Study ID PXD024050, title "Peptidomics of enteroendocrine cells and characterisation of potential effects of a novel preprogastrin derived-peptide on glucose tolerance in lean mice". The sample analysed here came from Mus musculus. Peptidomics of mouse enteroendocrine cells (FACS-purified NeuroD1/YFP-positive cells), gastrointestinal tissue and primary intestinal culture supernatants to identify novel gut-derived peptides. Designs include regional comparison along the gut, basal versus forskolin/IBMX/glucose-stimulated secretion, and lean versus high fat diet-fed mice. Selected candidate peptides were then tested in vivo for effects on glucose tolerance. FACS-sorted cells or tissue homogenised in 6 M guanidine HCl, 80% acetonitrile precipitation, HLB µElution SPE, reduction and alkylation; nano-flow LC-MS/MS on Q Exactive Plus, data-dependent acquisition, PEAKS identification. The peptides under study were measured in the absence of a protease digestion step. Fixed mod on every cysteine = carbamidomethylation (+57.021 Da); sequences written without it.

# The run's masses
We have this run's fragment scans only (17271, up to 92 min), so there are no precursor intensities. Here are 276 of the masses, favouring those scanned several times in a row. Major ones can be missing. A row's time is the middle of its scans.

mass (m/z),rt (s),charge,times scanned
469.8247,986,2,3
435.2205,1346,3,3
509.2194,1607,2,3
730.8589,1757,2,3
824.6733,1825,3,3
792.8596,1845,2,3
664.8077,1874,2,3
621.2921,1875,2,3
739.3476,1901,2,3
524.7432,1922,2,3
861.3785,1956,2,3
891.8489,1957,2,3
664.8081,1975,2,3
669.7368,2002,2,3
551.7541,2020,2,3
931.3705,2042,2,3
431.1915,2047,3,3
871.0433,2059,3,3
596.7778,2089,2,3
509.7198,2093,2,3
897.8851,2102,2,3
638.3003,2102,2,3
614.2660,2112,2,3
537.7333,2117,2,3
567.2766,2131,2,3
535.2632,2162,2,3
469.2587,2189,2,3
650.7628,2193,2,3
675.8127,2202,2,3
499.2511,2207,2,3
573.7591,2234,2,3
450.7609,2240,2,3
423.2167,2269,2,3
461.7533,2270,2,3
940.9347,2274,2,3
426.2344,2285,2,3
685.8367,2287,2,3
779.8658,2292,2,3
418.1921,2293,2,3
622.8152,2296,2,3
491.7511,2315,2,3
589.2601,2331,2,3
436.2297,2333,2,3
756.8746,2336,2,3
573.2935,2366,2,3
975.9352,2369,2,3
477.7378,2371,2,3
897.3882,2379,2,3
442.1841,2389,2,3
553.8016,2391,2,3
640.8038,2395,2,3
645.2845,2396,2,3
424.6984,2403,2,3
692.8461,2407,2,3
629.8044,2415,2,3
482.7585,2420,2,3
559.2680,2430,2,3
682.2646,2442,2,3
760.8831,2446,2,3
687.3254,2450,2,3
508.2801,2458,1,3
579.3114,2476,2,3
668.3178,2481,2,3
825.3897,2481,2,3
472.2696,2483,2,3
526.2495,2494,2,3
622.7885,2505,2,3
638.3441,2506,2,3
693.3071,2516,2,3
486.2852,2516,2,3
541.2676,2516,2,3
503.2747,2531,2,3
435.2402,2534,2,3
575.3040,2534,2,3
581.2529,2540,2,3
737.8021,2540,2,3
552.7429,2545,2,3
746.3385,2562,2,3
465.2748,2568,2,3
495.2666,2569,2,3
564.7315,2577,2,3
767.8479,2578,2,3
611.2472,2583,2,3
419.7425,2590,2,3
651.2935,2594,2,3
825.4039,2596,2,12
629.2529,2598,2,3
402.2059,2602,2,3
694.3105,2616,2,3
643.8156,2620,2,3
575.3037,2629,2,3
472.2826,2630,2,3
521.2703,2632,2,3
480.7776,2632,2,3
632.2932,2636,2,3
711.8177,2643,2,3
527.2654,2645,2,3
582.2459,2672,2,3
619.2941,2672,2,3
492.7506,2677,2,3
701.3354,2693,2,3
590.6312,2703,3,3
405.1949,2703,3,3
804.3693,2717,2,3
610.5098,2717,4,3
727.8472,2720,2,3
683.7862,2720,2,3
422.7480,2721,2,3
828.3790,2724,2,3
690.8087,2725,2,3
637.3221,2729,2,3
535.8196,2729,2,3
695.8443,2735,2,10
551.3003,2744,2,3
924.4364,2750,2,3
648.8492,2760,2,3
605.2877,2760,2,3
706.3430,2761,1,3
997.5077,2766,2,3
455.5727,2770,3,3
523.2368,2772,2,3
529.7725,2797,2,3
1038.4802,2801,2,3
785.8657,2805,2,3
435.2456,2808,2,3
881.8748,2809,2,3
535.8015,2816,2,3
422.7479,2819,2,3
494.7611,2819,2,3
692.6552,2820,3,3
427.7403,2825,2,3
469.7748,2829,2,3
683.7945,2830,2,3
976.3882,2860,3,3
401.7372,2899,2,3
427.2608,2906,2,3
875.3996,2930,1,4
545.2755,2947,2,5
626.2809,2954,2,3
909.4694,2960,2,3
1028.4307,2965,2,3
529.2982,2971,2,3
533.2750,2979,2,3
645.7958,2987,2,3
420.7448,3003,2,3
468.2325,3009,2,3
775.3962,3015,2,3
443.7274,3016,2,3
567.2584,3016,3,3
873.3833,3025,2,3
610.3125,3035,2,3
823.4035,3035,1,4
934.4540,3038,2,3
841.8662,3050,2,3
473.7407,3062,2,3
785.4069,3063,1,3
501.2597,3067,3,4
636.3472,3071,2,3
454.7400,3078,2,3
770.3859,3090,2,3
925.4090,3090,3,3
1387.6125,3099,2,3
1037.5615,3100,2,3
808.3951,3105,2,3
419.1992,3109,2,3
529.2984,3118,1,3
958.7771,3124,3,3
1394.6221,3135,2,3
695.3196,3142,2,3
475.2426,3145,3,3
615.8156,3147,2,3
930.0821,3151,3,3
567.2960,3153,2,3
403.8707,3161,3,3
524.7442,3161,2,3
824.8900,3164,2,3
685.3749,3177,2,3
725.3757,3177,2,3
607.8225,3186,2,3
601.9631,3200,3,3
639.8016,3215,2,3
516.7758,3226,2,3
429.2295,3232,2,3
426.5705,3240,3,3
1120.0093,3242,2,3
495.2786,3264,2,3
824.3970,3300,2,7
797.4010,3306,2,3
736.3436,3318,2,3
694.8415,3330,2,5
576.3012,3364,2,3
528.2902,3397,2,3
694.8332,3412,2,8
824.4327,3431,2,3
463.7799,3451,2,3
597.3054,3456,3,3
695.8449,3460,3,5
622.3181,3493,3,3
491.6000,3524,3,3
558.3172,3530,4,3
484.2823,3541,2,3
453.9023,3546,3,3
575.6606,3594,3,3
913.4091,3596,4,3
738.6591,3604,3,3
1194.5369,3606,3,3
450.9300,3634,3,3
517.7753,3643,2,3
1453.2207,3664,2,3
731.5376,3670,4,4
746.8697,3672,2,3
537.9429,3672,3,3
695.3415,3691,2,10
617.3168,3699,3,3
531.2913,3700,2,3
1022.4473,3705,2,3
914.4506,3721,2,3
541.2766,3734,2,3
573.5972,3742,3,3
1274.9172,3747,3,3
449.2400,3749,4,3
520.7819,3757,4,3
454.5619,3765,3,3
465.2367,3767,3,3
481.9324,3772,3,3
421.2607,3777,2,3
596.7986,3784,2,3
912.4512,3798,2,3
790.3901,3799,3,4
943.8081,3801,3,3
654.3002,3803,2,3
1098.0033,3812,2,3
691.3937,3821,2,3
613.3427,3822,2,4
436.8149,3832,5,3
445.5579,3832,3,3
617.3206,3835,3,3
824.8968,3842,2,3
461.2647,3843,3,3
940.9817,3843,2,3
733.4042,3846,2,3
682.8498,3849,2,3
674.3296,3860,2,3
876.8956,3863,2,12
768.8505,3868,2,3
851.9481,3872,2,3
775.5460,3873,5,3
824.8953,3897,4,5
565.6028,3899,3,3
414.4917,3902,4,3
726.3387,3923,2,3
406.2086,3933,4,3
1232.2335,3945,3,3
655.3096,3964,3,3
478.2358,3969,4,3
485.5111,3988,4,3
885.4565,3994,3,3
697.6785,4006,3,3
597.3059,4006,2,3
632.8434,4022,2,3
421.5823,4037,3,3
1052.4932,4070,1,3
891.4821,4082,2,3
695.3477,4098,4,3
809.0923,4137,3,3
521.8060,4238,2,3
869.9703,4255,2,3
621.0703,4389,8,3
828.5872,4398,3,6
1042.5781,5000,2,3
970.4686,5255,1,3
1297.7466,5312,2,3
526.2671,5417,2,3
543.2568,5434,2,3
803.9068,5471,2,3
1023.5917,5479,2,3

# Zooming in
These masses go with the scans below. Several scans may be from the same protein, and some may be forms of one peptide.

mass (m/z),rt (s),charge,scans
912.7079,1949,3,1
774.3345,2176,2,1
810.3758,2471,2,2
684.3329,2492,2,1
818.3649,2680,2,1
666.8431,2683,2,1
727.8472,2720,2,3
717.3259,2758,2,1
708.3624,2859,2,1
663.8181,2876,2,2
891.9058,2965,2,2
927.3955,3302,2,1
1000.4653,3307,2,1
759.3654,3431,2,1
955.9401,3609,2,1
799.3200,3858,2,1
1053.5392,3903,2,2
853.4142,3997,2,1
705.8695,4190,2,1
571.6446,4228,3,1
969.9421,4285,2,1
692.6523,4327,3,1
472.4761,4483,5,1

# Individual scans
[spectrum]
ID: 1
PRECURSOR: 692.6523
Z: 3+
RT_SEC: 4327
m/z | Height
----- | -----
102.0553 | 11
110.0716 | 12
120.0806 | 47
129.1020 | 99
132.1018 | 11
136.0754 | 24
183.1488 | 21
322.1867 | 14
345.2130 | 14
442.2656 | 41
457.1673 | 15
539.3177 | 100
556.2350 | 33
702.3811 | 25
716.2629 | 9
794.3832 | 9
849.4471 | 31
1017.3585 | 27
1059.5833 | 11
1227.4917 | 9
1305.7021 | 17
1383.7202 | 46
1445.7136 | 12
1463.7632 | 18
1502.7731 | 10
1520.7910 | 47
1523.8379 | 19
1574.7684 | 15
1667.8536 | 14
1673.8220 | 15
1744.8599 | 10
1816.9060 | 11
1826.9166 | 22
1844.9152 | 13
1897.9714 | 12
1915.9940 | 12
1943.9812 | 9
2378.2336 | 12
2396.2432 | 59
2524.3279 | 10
Peak identities:
345.21: y3
442.27: y4
539.32: y5
702.38: y6
849.45: y7
1059.58: y9
457.17: b4
556.24: b5
716.26: b6
1017.36: b9
1227.49: b11
129.10: y1-H2O
102.06: E immonium
110.07: H immonium
120.08: F immonium
136.08: Y immonium
Suggested sequence: HGMMVCEDGPIFYPPPTK
Confidence: 99%
Protein: Ribonuclease T2-B (Rnaset2b, C0HKG6)

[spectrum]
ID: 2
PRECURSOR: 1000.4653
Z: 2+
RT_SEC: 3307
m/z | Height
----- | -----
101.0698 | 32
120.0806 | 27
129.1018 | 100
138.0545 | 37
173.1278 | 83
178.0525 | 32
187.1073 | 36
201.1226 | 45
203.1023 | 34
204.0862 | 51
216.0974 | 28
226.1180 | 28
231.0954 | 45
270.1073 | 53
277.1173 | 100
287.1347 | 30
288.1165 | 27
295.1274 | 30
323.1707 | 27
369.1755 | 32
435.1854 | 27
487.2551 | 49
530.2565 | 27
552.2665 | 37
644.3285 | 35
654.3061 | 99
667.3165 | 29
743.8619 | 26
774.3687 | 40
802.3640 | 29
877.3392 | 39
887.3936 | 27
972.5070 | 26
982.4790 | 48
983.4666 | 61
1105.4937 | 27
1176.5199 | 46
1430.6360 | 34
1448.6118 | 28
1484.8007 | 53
Peak identities:
295.13: y2
552.27: y5
201.12: b2
1105.49: b11
774.37: b16++
277.12: y2-H2O
435.19: y4-H2O
1430.64: b15-H2O
173.13: a2
216.10: int. SAG
270.11: int. ESA-H2O
288.12: int. ESA
101.07: Q immonium
120.08: F immonium
Suggested sequence: TVGSKSQSNESAGSQVGTEF
Confidence: 90%
Protein: E3 SUMO-protein ligase RanBP2 (Ranbp2, Q9ERU9)

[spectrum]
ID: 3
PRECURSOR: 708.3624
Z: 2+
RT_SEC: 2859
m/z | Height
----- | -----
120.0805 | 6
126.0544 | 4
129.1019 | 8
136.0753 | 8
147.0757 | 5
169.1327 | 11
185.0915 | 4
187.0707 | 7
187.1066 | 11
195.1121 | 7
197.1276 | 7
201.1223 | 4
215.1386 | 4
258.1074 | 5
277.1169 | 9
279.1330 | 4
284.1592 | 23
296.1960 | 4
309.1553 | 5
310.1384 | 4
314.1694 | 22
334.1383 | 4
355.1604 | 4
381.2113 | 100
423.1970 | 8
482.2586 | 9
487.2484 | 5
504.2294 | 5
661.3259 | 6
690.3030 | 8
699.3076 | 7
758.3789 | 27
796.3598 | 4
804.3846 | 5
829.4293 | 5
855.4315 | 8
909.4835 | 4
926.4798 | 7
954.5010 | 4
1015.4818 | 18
Peak identities:
187.07: b2
258.11: b3
355.16: b4
804.38: b9
1015.48: b11
187.11: y2-H2O
Suggested sequence: ADAPPPPSAPNPVVS
Confidence: 90%
Protein: Splicing factor 3B subunit 4 (Sf3b4, Q8QZY9)

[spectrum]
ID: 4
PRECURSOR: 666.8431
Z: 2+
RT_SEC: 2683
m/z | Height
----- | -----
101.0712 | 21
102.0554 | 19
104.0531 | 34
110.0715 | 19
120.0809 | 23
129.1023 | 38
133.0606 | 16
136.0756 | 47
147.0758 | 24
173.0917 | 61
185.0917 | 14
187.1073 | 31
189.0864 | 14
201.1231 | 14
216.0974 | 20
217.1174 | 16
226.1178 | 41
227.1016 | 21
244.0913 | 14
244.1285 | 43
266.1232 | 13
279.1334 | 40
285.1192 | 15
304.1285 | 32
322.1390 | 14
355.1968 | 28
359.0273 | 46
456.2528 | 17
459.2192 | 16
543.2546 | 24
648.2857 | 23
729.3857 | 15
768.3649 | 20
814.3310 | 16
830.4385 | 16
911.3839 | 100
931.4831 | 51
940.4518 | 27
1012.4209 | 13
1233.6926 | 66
Peak identities:
456.25: y4
729.39: y7
830.44: y8
931.48: y9
216.10: b2
285.12: b3-H2O
Suggested sequence: TNSVTTSSVPSPR
Confidence: 90%
Protein: Mitochondrial antiviral-signaling protein (Mavs, Q8VCF0)

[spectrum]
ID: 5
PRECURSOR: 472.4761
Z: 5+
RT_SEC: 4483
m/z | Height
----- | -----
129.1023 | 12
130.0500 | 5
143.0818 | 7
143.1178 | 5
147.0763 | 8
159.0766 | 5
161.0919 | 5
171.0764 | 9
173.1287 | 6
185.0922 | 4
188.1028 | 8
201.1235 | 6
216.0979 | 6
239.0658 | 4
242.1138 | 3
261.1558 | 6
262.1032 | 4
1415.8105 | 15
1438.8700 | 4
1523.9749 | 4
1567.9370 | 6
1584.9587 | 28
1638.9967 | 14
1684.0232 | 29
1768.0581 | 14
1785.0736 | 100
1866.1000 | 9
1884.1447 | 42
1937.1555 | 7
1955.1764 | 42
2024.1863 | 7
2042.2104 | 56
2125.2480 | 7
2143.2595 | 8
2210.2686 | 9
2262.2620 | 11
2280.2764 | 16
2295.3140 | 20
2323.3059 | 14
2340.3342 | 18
Peak identities:
147.08: y1
262.10: y2
1584.96: y13
1684.02: y14
1785.07: y15
1884.14: y16
1955.18: y17
2042.21: y18
2143.26: y19
216.10: b2
130.05: y1-NH3
1567.94: y13-NH3
1768.06: y15-NH3
1937.16: y17-H2O
2024.19: y18-H2O
2125.25: y19-H2O
188.10: a2
159.08: int. SA
173.13: int. VT-CO
201.12: int. VT
Suggested sequence: NTTSAVTVKSAIRRLKELKDQ
Confidence: 90%
Protein: Large ribosomal subunit protein eL43 (Rpl37a, P61514)

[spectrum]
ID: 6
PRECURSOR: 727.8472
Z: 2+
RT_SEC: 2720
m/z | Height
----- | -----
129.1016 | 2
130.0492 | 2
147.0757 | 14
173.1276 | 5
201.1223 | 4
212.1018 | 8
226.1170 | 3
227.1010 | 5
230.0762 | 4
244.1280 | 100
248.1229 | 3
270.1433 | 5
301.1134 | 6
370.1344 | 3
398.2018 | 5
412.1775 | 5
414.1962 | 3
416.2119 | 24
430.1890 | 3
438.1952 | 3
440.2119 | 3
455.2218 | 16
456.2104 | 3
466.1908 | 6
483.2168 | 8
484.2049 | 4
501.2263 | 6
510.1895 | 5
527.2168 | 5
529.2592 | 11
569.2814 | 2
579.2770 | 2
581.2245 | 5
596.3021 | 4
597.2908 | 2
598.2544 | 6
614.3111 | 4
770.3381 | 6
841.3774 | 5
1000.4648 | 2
Peak identities:
147.08: y1
244.13: y2
455.22: y4
770.34: y8
841.38: y9
201.12: b2
430.19: b4
501.23: b5
614.31: b6
1000.46: b11
130.05: y1-NH3
226.12: y2-H2O
227.10: y2-NH3
438.20: y4-NH3
412.18: b4-H2O
483.22: b5-H2O
484.20: b5-NH3
596.30: b6-H2O
597.29: b6-NH3
173.13: a2
212.10: int. NP
230.08: int. ND
301.11: int. NDA
414.20: int. LNDA
Suggested sequence: SLNDALAGSGNPNPQ
Confidence: 99%
Protein: Galectin-3 (Lgals3, P16110)

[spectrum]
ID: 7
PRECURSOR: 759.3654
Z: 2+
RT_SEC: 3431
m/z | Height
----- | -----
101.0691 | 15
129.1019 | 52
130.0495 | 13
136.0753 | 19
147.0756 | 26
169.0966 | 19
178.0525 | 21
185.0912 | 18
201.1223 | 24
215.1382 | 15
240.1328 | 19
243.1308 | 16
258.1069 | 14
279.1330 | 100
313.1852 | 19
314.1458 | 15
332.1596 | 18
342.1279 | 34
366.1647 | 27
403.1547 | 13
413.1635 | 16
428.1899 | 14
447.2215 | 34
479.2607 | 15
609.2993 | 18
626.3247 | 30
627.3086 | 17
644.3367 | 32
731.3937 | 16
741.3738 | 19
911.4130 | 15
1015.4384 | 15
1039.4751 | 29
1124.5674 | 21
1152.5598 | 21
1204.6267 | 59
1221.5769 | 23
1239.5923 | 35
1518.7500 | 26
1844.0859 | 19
Peak identities:
279.13: y2
366.16: y3
243.13: b2
911.41: b8
1039.48: b9
1152.56: b10
1239.59: b11
1221.58: b11-H2O
215.14: a2
1124.57: a10
313.19: int. AQI
314.15: int. NAQ
101.07: Q immonium
136.08: Y immonium
Suggested sequence: ELRDPDNAQISPY
Confidence: 90%
Protein: Caspase-8 (Casp8, O89110)

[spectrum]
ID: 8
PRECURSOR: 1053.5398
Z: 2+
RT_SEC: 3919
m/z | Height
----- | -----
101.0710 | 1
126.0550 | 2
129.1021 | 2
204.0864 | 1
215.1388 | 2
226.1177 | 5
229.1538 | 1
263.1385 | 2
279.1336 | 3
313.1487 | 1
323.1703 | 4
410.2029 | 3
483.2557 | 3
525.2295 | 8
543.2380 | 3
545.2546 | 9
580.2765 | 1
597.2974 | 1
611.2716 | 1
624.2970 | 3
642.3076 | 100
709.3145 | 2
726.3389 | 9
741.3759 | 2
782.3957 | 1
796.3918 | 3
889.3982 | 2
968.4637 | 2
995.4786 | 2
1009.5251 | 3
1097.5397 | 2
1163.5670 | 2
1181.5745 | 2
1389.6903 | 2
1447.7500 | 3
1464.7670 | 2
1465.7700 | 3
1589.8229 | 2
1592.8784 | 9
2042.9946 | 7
Peak identities:
545.25: y5
642.31: y6
741.38: y7
1097.54: y11
1009.53: b10
1464.77: b15
624.30: y6-H2O
1447.75: b15-NH3
226.12: int. PQ
313.15: int. PQS
323.17: int. PPQ
410.20: int. PPQS
483.26: int. PGSLQ
525.23: int. PPQSD
597.30: int. PGSLQN
101.07: Q immonium
1465.77: b15 isotope
Suggested sequence: GLIPGSLQNEPTASVPPQSDV
Confidence: 60%
Protein: PDZ and LIM domain protein 3 (Pdlim3, O70209), if the peptide is right

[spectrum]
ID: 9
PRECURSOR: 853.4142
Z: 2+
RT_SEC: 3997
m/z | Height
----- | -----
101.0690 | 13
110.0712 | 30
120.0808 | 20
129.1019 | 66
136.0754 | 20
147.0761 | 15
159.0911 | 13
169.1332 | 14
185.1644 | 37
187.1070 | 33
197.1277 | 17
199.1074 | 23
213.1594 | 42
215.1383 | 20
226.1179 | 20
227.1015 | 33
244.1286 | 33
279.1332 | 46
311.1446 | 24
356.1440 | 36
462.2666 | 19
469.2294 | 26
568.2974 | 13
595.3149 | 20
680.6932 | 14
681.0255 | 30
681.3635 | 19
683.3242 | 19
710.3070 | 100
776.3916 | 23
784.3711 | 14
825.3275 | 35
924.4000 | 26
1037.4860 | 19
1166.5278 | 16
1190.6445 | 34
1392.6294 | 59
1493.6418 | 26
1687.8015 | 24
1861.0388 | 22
Peak identities:
710.31: y6
825.33: y7
924.40: y8
1037.49: y9
1166.53: y10
1392.63: y12
213.16: b2
185.16: a2
356.14: int. PEE
469.23: int. PEEI
568.30: int. PEEIV
683.32: int. PEEIVD
110.07: H immonium
Suggested sequence: VITPEEIVDPNVDEH
Confidence: 99%
Protein: Filamin-A (Flna, Q8BTM8)

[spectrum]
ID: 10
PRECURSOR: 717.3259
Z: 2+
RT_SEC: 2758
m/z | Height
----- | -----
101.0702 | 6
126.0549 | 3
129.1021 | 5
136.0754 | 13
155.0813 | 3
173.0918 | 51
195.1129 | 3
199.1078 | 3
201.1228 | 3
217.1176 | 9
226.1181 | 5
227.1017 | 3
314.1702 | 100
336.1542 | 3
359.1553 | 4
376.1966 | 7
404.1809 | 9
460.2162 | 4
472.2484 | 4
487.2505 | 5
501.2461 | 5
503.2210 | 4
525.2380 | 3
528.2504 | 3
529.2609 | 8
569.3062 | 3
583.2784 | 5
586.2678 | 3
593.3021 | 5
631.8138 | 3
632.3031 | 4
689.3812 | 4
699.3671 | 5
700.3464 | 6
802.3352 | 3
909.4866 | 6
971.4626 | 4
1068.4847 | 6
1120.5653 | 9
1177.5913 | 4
Peak identities:
173.09: y2
336.15: y3
632.30: y7
525.24: b6
802.34: b9
155.08: y2-H2O
226.12: int. PGA
460.22: int. PGAAY
503.22: int. PGAGGY
101.07: Q immonium
136.08: Y immonium
Suggested sequence: GNQPGAGGYPGAAYPG
Confidence: 90%
Protein: Galectin-3 (Lgals3, P16110)

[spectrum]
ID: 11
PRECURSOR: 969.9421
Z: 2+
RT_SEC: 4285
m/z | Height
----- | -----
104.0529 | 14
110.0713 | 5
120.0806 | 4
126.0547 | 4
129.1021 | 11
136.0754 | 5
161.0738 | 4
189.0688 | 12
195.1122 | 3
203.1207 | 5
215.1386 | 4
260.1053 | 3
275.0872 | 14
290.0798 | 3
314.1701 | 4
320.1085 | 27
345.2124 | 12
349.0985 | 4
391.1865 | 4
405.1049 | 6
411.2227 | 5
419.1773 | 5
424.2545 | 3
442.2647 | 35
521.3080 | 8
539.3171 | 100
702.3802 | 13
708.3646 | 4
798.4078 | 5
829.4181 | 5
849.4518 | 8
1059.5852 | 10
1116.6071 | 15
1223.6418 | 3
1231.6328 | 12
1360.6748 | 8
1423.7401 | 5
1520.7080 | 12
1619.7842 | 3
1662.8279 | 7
Relative to scan 1, the neutral mass is about 137.07 Da lighter. Shared peaks include that scan's y3, y4, y5, y6, y7 and y9. Moved by the same mass: that scan's b4 to 320.11 (b3 here), b5 to 419.18 (b4 here).
Peak identities:
345.21: y3
442.26: y4
539.32: y5
702.38: y6
849.45: y7
1059.59: y9
1116.61: y10
1231.63: y11
1360.67: y12
1520.71: y13
1619.78: y14
189.07: b2
320.11: b3
419.18: b4
129.10: y1-H2O
424.25: y4-H2O
521.31: y5-H2O
161.07: a2
195.11: int. PP
260.11: int. VC
290.08: int. CE
405.10: int. CED
104.05: M immonium
120.08: F immonium
136.08: Y immonium
Suggested sequence: GMMVCEDGPIFYPPPTK
Confidence: 99%
Protein: Ribonuclease T2-B (Rnaset2b, C0HKG6)

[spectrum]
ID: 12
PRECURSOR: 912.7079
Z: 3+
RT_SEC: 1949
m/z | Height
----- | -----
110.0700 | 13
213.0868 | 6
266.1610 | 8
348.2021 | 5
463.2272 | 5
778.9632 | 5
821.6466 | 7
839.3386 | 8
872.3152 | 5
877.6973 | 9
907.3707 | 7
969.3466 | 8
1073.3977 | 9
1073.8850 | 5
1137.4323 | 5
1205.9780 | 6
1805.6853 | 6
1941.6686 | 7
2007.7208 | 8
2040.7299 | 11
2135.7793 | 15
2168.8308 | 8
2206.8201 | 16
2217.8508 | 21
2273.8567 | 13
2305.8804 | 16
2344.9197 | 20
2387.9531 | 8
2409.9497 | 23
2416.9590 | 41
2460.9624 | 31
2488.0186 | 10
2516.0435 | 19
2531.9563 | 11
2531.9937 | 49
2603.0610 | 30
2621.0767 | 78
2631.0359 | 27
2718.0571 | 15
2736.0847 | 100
Peak identities: no assignments
Suggested sequence: unknown

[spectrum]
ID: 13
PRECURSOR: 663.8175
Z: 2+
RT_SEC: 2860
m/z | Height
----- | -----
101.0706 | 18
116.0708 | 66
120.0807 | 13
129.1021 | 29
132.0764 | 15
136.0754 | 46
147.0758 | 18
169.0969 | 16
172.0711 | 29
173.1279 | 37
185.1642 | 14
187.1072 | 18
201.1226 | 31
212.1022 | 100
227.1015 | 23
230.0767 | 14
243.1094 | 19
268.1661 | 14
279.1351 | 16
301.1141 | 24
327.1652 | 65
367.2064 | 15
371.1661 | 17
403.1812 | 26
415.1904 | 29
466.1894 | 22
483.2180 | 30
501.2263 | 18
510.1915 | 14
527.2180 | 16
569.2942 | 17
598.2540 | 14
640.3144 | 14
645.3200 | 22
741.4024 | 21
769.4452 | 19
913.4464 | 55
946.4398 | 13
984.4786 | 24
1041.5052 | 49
Compared with scan 6, this peptide measures about 128.06 Da lighter. Recurring here: that scan's b2 and b5. Moved by the same mass: scan 6's y2 to 116.07 (y1 here), y4 to 327.17 (y3 here).
Peak identities:
116.07: y1
327.17: y3
201.12: b2
501.23: b5
212.10: y2-H2O
483.22: b5-H2O
173.13: a2
301.11: int. NDA
Suggested sequence: SLNDALAGSGNPNP
Confidence: 90%
Protein: Galectin-3 (Lgals3, P16110)

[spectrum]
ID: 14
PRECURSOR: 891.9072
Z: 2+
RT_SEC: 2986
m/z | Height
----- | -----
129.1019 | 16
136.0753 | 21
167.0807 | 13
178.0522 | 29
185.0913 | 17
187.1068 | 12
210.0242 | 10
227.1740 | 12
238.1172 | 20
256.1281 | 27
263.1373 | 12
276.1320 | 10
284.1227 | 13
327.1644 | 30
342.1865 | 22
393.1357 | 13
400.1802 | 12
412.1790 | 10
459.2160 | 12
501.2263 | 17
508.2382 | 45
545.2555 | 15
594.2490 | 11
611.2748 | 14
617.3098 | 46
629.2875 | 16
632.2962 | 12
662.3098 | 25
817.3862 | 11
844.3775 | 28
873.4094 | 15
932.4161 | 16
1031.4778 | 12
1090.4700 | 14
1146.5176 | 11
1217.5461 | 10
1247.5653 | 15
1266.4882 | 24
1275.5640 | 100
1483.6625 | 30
Peak identities:
508.24: y5
342.19: b3
817.39: b8
932.42: b9
1275.56: b13
1247.57: a13
238.12: int. PSA-H2O
256.13: int. PSA
327.16: int. PSAA
136.08: Y immonium
Suggested sequence: RGQPGSAYDGTGQPSAAY
Confidence: 90%
Protein: RNA-binding protein 14 (Rbm14, Q8C2Q3)

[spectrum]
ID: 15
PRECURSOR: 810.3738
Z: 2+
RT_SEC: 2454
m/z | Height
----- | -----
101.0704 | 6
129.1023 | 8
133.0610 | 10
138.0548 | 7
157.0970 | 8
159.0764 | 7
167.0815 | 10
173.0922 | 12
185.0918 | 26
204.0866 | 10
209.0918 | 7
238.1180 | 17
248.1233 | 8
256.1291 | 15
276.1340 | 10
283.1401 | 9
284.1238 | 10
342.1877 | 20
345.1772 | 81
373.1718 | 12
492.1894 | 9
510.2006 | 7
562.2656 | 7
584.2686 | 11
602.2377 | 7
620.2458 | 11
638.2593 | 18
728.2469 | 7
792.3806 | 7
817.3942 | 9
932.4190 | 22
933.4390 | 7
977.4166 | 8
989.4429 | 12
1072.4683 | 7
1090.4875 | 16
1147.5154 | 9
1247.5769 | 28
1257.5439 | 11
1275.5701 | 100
Relative to scan 14, the neutral mass is about 163.07 Da lighter. The peaks in common include scan 14's b3, b8, b9 and b13. Shifted by that mass: that scan's y5 to 345.18 (y4 here).
Peak identities:
248.12: y3
345.18: y4
342.19: b3
817.39: b8
932.42: b9
989.44: b10
1090.49: b11
1147.52: b12
1275.57: b13
1072.47: b11-H2O
1257.54: b13-H2O
1247.58: a13
157.10: int. PS-CO
159.08: int. SA
167.08: int. PS-H2O
185.09: int. PS
238.12: int. PSA-H2O
256.13: int. PSA
283.14: int. GQP
101.07: Q immonium
Suggested sequence: RGQPGSAYDGTGQPSAA
Confidence: 99%
Protein: RNA-binding protein 14 (Rbm14, Q8C2Q3)

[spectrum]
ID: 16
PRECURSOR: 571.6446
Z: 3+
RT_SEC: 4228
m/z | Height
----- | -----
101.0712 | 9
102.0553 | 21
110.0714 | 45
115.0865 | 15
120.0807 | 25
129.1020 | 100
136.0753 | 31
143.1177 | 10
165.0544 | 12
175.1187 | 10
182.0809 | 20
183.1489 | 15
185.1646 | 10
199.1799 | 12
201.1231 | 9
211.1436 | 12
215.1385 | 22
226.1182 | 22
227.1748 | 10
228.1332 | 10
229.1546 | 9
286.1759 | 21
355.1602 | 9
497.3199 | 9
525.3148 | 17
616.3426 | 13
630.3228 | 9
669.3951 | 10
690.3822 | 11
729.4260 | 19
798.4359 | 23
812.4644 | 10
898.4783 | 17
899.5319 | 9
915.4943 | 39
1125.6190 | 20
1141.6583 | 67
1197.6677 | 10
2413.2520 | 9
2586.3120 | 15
Peak identities:
286.18: y3
690.38: y6
915.49: y8
669.40: b6
798.44: b7
101.07: Q immonium
102.06: E immonium
120.08: F immonium
Suggested sequence: KINLEAEPQEFKPIG
Confidence: 90%
Protein: PDZ and LIM domain protein 3 (Pdlim3, O70209)

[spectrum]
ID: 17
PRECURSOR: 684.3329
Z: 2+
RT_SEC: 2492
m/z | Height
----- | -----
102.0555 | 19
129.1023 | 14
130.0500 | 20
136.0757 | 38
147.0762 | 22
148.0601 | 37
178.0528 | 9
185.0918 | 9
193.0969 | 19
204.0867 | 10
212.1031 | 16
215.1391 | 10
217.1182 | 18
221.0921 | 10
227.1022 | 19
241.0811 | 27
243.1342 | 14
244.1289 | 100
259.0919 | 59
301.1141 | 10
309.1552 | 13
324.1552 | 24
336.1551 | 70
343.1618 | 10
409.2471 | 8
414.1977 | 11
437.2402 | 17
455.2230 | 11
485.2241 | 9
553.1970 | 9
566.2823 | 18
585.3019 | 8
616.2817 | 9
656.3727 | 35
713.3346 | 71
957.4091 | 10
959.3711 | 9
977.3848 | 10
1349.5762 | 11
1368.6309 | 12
Relative to scan 6, this peptide measures about 87.03 Da lighter. Shared peaks include that scan's y1, y2 and y4. Moved by the same mass: scan 6's b4 to 343.16 (b3 here), b5 to 414.20 (b4 here).
Peak identities:
147.08: y1
244.13: y2
455.22: y4
343.16: b3
414.20: b4
130.05: y1-NH3
227.10: y2-NH3
301.11: int. NDA
309.16: int. PNP
Suggested sequence: LNDALAGSGNPNPQ
Confidence: 90%
Protein: Galectin-3 (Lgals3, P16110)

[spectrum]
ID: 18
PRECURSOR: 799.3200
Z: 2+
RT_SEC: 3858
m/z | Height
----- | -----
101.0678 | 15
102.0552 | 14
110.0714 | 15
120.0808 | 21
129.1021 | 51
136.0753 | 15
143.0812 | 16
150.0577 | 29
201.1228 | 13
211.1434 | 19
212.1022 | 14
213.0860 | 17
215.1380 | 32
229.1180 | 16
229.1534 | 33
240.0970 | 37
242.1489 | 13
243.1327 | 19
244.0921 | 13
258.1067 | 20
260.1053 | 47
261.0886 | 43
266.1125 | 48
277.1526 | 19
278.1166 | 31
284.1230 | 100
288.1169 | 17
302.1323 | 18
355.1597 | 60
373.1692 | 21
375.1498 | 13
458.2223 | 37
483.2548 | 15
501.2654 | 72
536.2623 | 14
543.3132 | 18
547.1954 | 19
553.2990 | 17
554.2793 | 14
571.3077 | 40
Peak identities:
150.06: y1
278.12: y2
302.13: b3
373.17: b4
260.11: y2-H2O
261.09: y2-NH3
284.12: b3-H2O
355.16: b4-H2O
244.09: int. ADG
288.12: int. TAD
375.15: int. STAD
102.06: E immonium
Suggested sequence: (ac)-ASTADGDMGETLEQM
Confidence: 90%
Protein: Lysophospholipid acyltransferase 5 (Lpcat3, Q91V01)

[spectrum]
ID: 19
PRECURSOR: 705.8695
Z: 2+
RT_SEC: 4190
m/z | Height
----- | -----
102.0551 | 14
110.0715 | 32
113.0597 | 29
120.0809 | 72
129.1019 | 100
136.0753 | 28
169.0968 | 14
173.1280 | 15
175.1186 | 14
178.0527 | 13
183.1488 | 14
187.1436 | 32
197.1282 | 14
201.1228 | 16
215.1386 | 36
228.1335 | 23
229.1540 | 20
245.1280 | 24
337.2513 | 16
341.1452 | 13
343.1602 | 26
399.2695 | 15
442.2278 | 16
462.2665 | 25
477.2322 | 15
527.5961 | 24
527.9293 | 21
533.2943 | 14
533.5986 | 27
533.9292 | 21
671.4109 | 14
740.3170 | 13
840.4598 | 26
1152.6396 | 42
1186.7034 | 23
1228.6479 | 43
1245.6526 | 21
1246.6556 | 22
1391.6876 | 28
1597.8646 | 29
Peak identities:
740.32: y6
215.14: b2
671.41: b6
1245.65: b11
197.13: b2-H2O
187.14: a2
341.15: int. PNE
102.06: E immonium
120.08: F immonium
1246.66: b11 isotope
Suggested sequence: TITKQVPNESFF
Confidence: 90%
Protein: Nucleosome assembly protein 1-like 4 (Nap1l4, Q78ZA7)

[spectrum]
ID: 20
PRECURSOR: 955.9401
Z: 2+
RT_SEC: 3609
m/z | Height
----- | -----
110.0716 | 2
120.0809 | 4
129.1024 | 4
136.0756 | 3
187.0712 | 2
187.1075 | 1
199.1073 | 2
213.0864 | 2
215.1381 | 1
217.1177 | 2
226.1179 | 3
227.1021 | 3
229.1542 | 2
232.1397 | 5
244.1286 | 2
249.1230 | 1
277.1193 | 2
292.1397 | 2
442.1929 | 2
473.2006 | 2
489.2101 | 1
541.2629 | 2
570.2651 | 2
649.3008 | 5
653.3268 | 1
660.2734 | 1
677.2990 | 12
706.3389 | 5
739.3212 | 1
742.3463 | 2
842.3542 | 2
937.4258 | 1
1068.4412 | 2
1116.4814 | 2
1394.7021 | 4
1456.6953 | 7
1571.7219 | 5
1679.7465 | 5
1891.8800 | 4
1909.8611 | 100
Peak identities:
232.14: y2
1116.48: y10
1456.70: y13
1571.72: y14
1679.75: b15
Suggested sequence: (pyro)-QLDDAIRPEVEGEEDGR
Confidence: 90%
Protein: Aspartate--tRNA ligase, cytoplasmic (Dars1, Q922B2)

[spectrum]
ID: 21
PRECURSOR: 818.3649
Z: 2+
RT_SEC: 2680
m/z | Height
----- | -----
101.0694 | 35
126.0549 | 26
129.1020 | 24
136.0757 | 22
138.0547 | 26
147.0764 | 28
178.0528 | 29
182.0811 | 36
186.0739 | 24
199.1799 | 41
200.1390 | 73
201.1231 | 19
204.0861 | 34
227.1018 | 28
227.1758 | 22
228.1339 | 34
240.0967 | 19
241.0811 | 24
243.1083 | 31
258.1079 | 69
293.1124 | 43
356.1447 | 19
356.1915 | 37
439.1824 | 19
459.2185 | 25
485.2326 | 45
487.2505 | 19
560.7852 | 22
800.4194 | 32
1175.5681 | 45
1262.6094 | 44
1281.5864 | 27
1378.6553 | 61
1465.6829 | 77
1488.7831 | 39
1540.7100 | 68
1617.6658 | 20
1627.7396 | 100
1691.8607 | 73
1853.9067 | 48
Peak identities:
182.08: y1
439.18: y3
228.13: b2
356.19: b3
485.23: b4
293.11: y2-H2O
200.14: a2
356.14: int. EPE
101.07: Q immonium
136.08: Y immonium
Suggested sequence: NIQEPEETAANQEY
Confidence: 90%
Protein: Ig-like domain-containing protein (Q8C306)

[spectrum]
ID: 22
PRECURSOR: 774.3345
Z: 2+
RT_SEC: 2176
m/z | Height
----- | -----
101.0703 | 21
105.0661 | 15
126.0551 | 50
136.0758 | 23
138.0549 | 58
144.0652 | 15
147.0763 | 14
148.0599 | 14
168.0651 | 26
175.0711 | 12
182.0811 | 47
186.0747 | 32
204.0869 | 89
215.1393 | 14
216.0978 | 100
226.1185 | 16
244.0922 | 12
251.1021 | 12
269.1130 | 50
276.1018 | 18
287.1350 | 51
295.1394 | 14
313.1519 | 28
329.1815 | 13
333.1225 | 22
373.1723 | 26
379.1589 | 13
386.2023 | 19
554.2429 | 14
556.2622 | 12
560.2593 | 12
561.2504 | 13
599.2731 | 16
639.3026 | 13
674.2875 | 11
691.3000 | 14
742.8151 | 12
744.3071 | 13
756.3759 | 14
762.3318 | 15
Peak identities:
182.08: y1
269.11: y2
216.10: b2
287.14: b3
599.27: b6
251.10: y2-H2O
295.14: int. PSQ-H2O
313.15: int. PSQ
379.16: int. SQY
691.30: int. PSQYSQ
101.07: Q immonium
136.08: Y immonium
Suggested sequence: SQAPSQYSQQSSSY
Confidence: 90%
Protein: RNA-binding protein EWS (Ewsr1, Q61545)

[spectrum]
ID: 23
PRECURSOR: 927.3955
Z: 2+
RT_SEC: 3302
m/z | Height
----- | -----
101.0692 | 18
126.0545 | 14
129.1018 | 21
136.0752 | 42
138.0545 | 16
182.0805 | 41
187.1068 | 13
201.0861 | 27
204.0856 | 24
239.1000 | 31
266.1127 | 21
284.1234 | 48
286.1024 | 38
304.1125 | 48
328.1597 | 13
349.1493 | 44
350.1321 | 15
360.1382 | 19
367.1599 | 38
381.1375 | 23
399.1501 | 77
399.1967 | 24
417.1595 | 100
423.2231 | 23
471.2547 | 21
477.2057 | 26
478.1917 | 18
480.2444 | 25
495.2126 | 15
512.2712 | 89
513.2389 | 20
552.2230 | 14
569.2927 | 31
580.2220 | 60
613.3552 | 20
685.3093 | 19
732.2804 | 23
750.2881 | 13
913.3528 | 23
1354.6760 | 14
Peak identities:
182.08: y1
239.10: y2
367.16: y3
495.21: y4
201.09: b2
417.16: b4
580.22: b5
349.15: y3-H2O
350.13: y3-NH3
477.21: y4-H2O
478.19: y4-NH3
284.12: b3-H2O
399.15: b4-H2O
750.29: b7-H2O
913.35: b8-H2O
552.22: a5
286.10: int. STD-H2O
304.11: int. STD
328.16: int. AQQ
399.20: int. AAQQ
101.07: Q immonium
136.08: Y immonium
Suggested sequence: (ac)-ASTDYSTYSQAAAQQGY
Confidence: 90%
Protein: RNA-binding protein EWS (Ewsr1, Q61545)

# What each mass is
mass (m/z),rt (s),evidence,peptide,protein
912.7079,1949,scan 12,not assigned,-
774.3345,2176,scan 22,SQAPSQYSQQSSSY,Ewsr1
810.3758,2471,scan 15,RGQPGSAYDGTGQPSAA,Rbm14
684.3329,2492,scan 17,LNDALAGSGNPNPQ,Lgals3
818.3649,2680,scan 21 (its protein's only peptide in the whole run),NIQEPEETAANQEY,Ig-like domain-containing protein (Q8C306) (rests on one peptide)
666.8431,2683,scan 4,TNSVTTSSVPSPR,Mavs
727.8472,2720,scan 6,SLNDALAGSGNPNPQ,Lgals3
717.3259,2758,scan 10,GNQPGAGGYPGAAYPG,Lgals3
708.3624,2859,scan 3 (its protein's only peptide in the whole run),ADAPPPPSAPNPVVS,Sf3b4 (rests on one peptide)
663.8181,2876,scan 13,SLNDALAGSGNPNP,Lgals3
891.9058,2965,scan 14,RGQPGSAYDGTGQPSAAY,Rbm14
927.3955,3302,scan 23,(ac)-ASTDYSTYSQAAAQQGY,Ewsr1
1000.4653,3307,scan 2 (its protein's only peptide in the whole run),TVGSKSQSNESAGSQVGTEF,Ranbp2 (rests on one peptide)
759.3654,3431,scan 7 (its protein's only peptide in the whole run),ELRDPDNAQISPY,Casp8 (rests on one peptide)
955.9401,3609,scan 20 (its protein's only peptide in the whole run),(pyro)-QLDDAIRPEVEGEEDGR,Dars1 (rests on one peptide)
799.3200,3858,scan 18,(ac)-ASTADGDMGETLEQM,Lpcat3
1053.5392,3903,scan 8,GLIPGSLQNEPTASVPPQSDV (uncertain),"Pdlim3, if the peptide is right"
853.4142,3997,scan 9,VITPEEIVDPNVDEH,Flna
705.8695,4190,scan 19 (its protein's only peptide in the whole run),TITKQVPNESFF,Nap1l4 (rests on one peptide)
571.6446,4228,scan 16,KINLEAEPQEFKPIG,Pdlim3
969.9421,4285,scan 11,GMMVCEDGPIFYPPPTK,Rnaset2b
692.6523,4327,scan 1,HGMMVCEDGPIFYPPPTK,Rnaset2b
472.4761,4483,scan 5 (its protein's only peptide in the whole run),NTTSAVTVKSAIRRLKELKDQ,Rpl37a (rests on one peptide)

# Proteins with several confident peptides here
- Scans 1 and 11: 2 peptides of Ribonuclease T2-B (Rnaset2b, C0HKG6). These scans cover residues 239-256 of its 259 residues.
- Scans 6, 10, 13 and 17: 4 peptides of Galectin-3 (Lgals3, P16110). These scans cover residues 6-20 and 27-42 of its 264 residues.
- Scans 14 and 15: 2 peptides of RNA-binding protein 14 (Rbm14, Q8C2Q3). These scans cover residues 541-558 of its 669 residues.
- Scans 22 and 23: 2 peptides of RNA-binding protein EWS (Ewsr1, Q61545). These scans cover residues 2-18 and 248-261 of its 655 residues.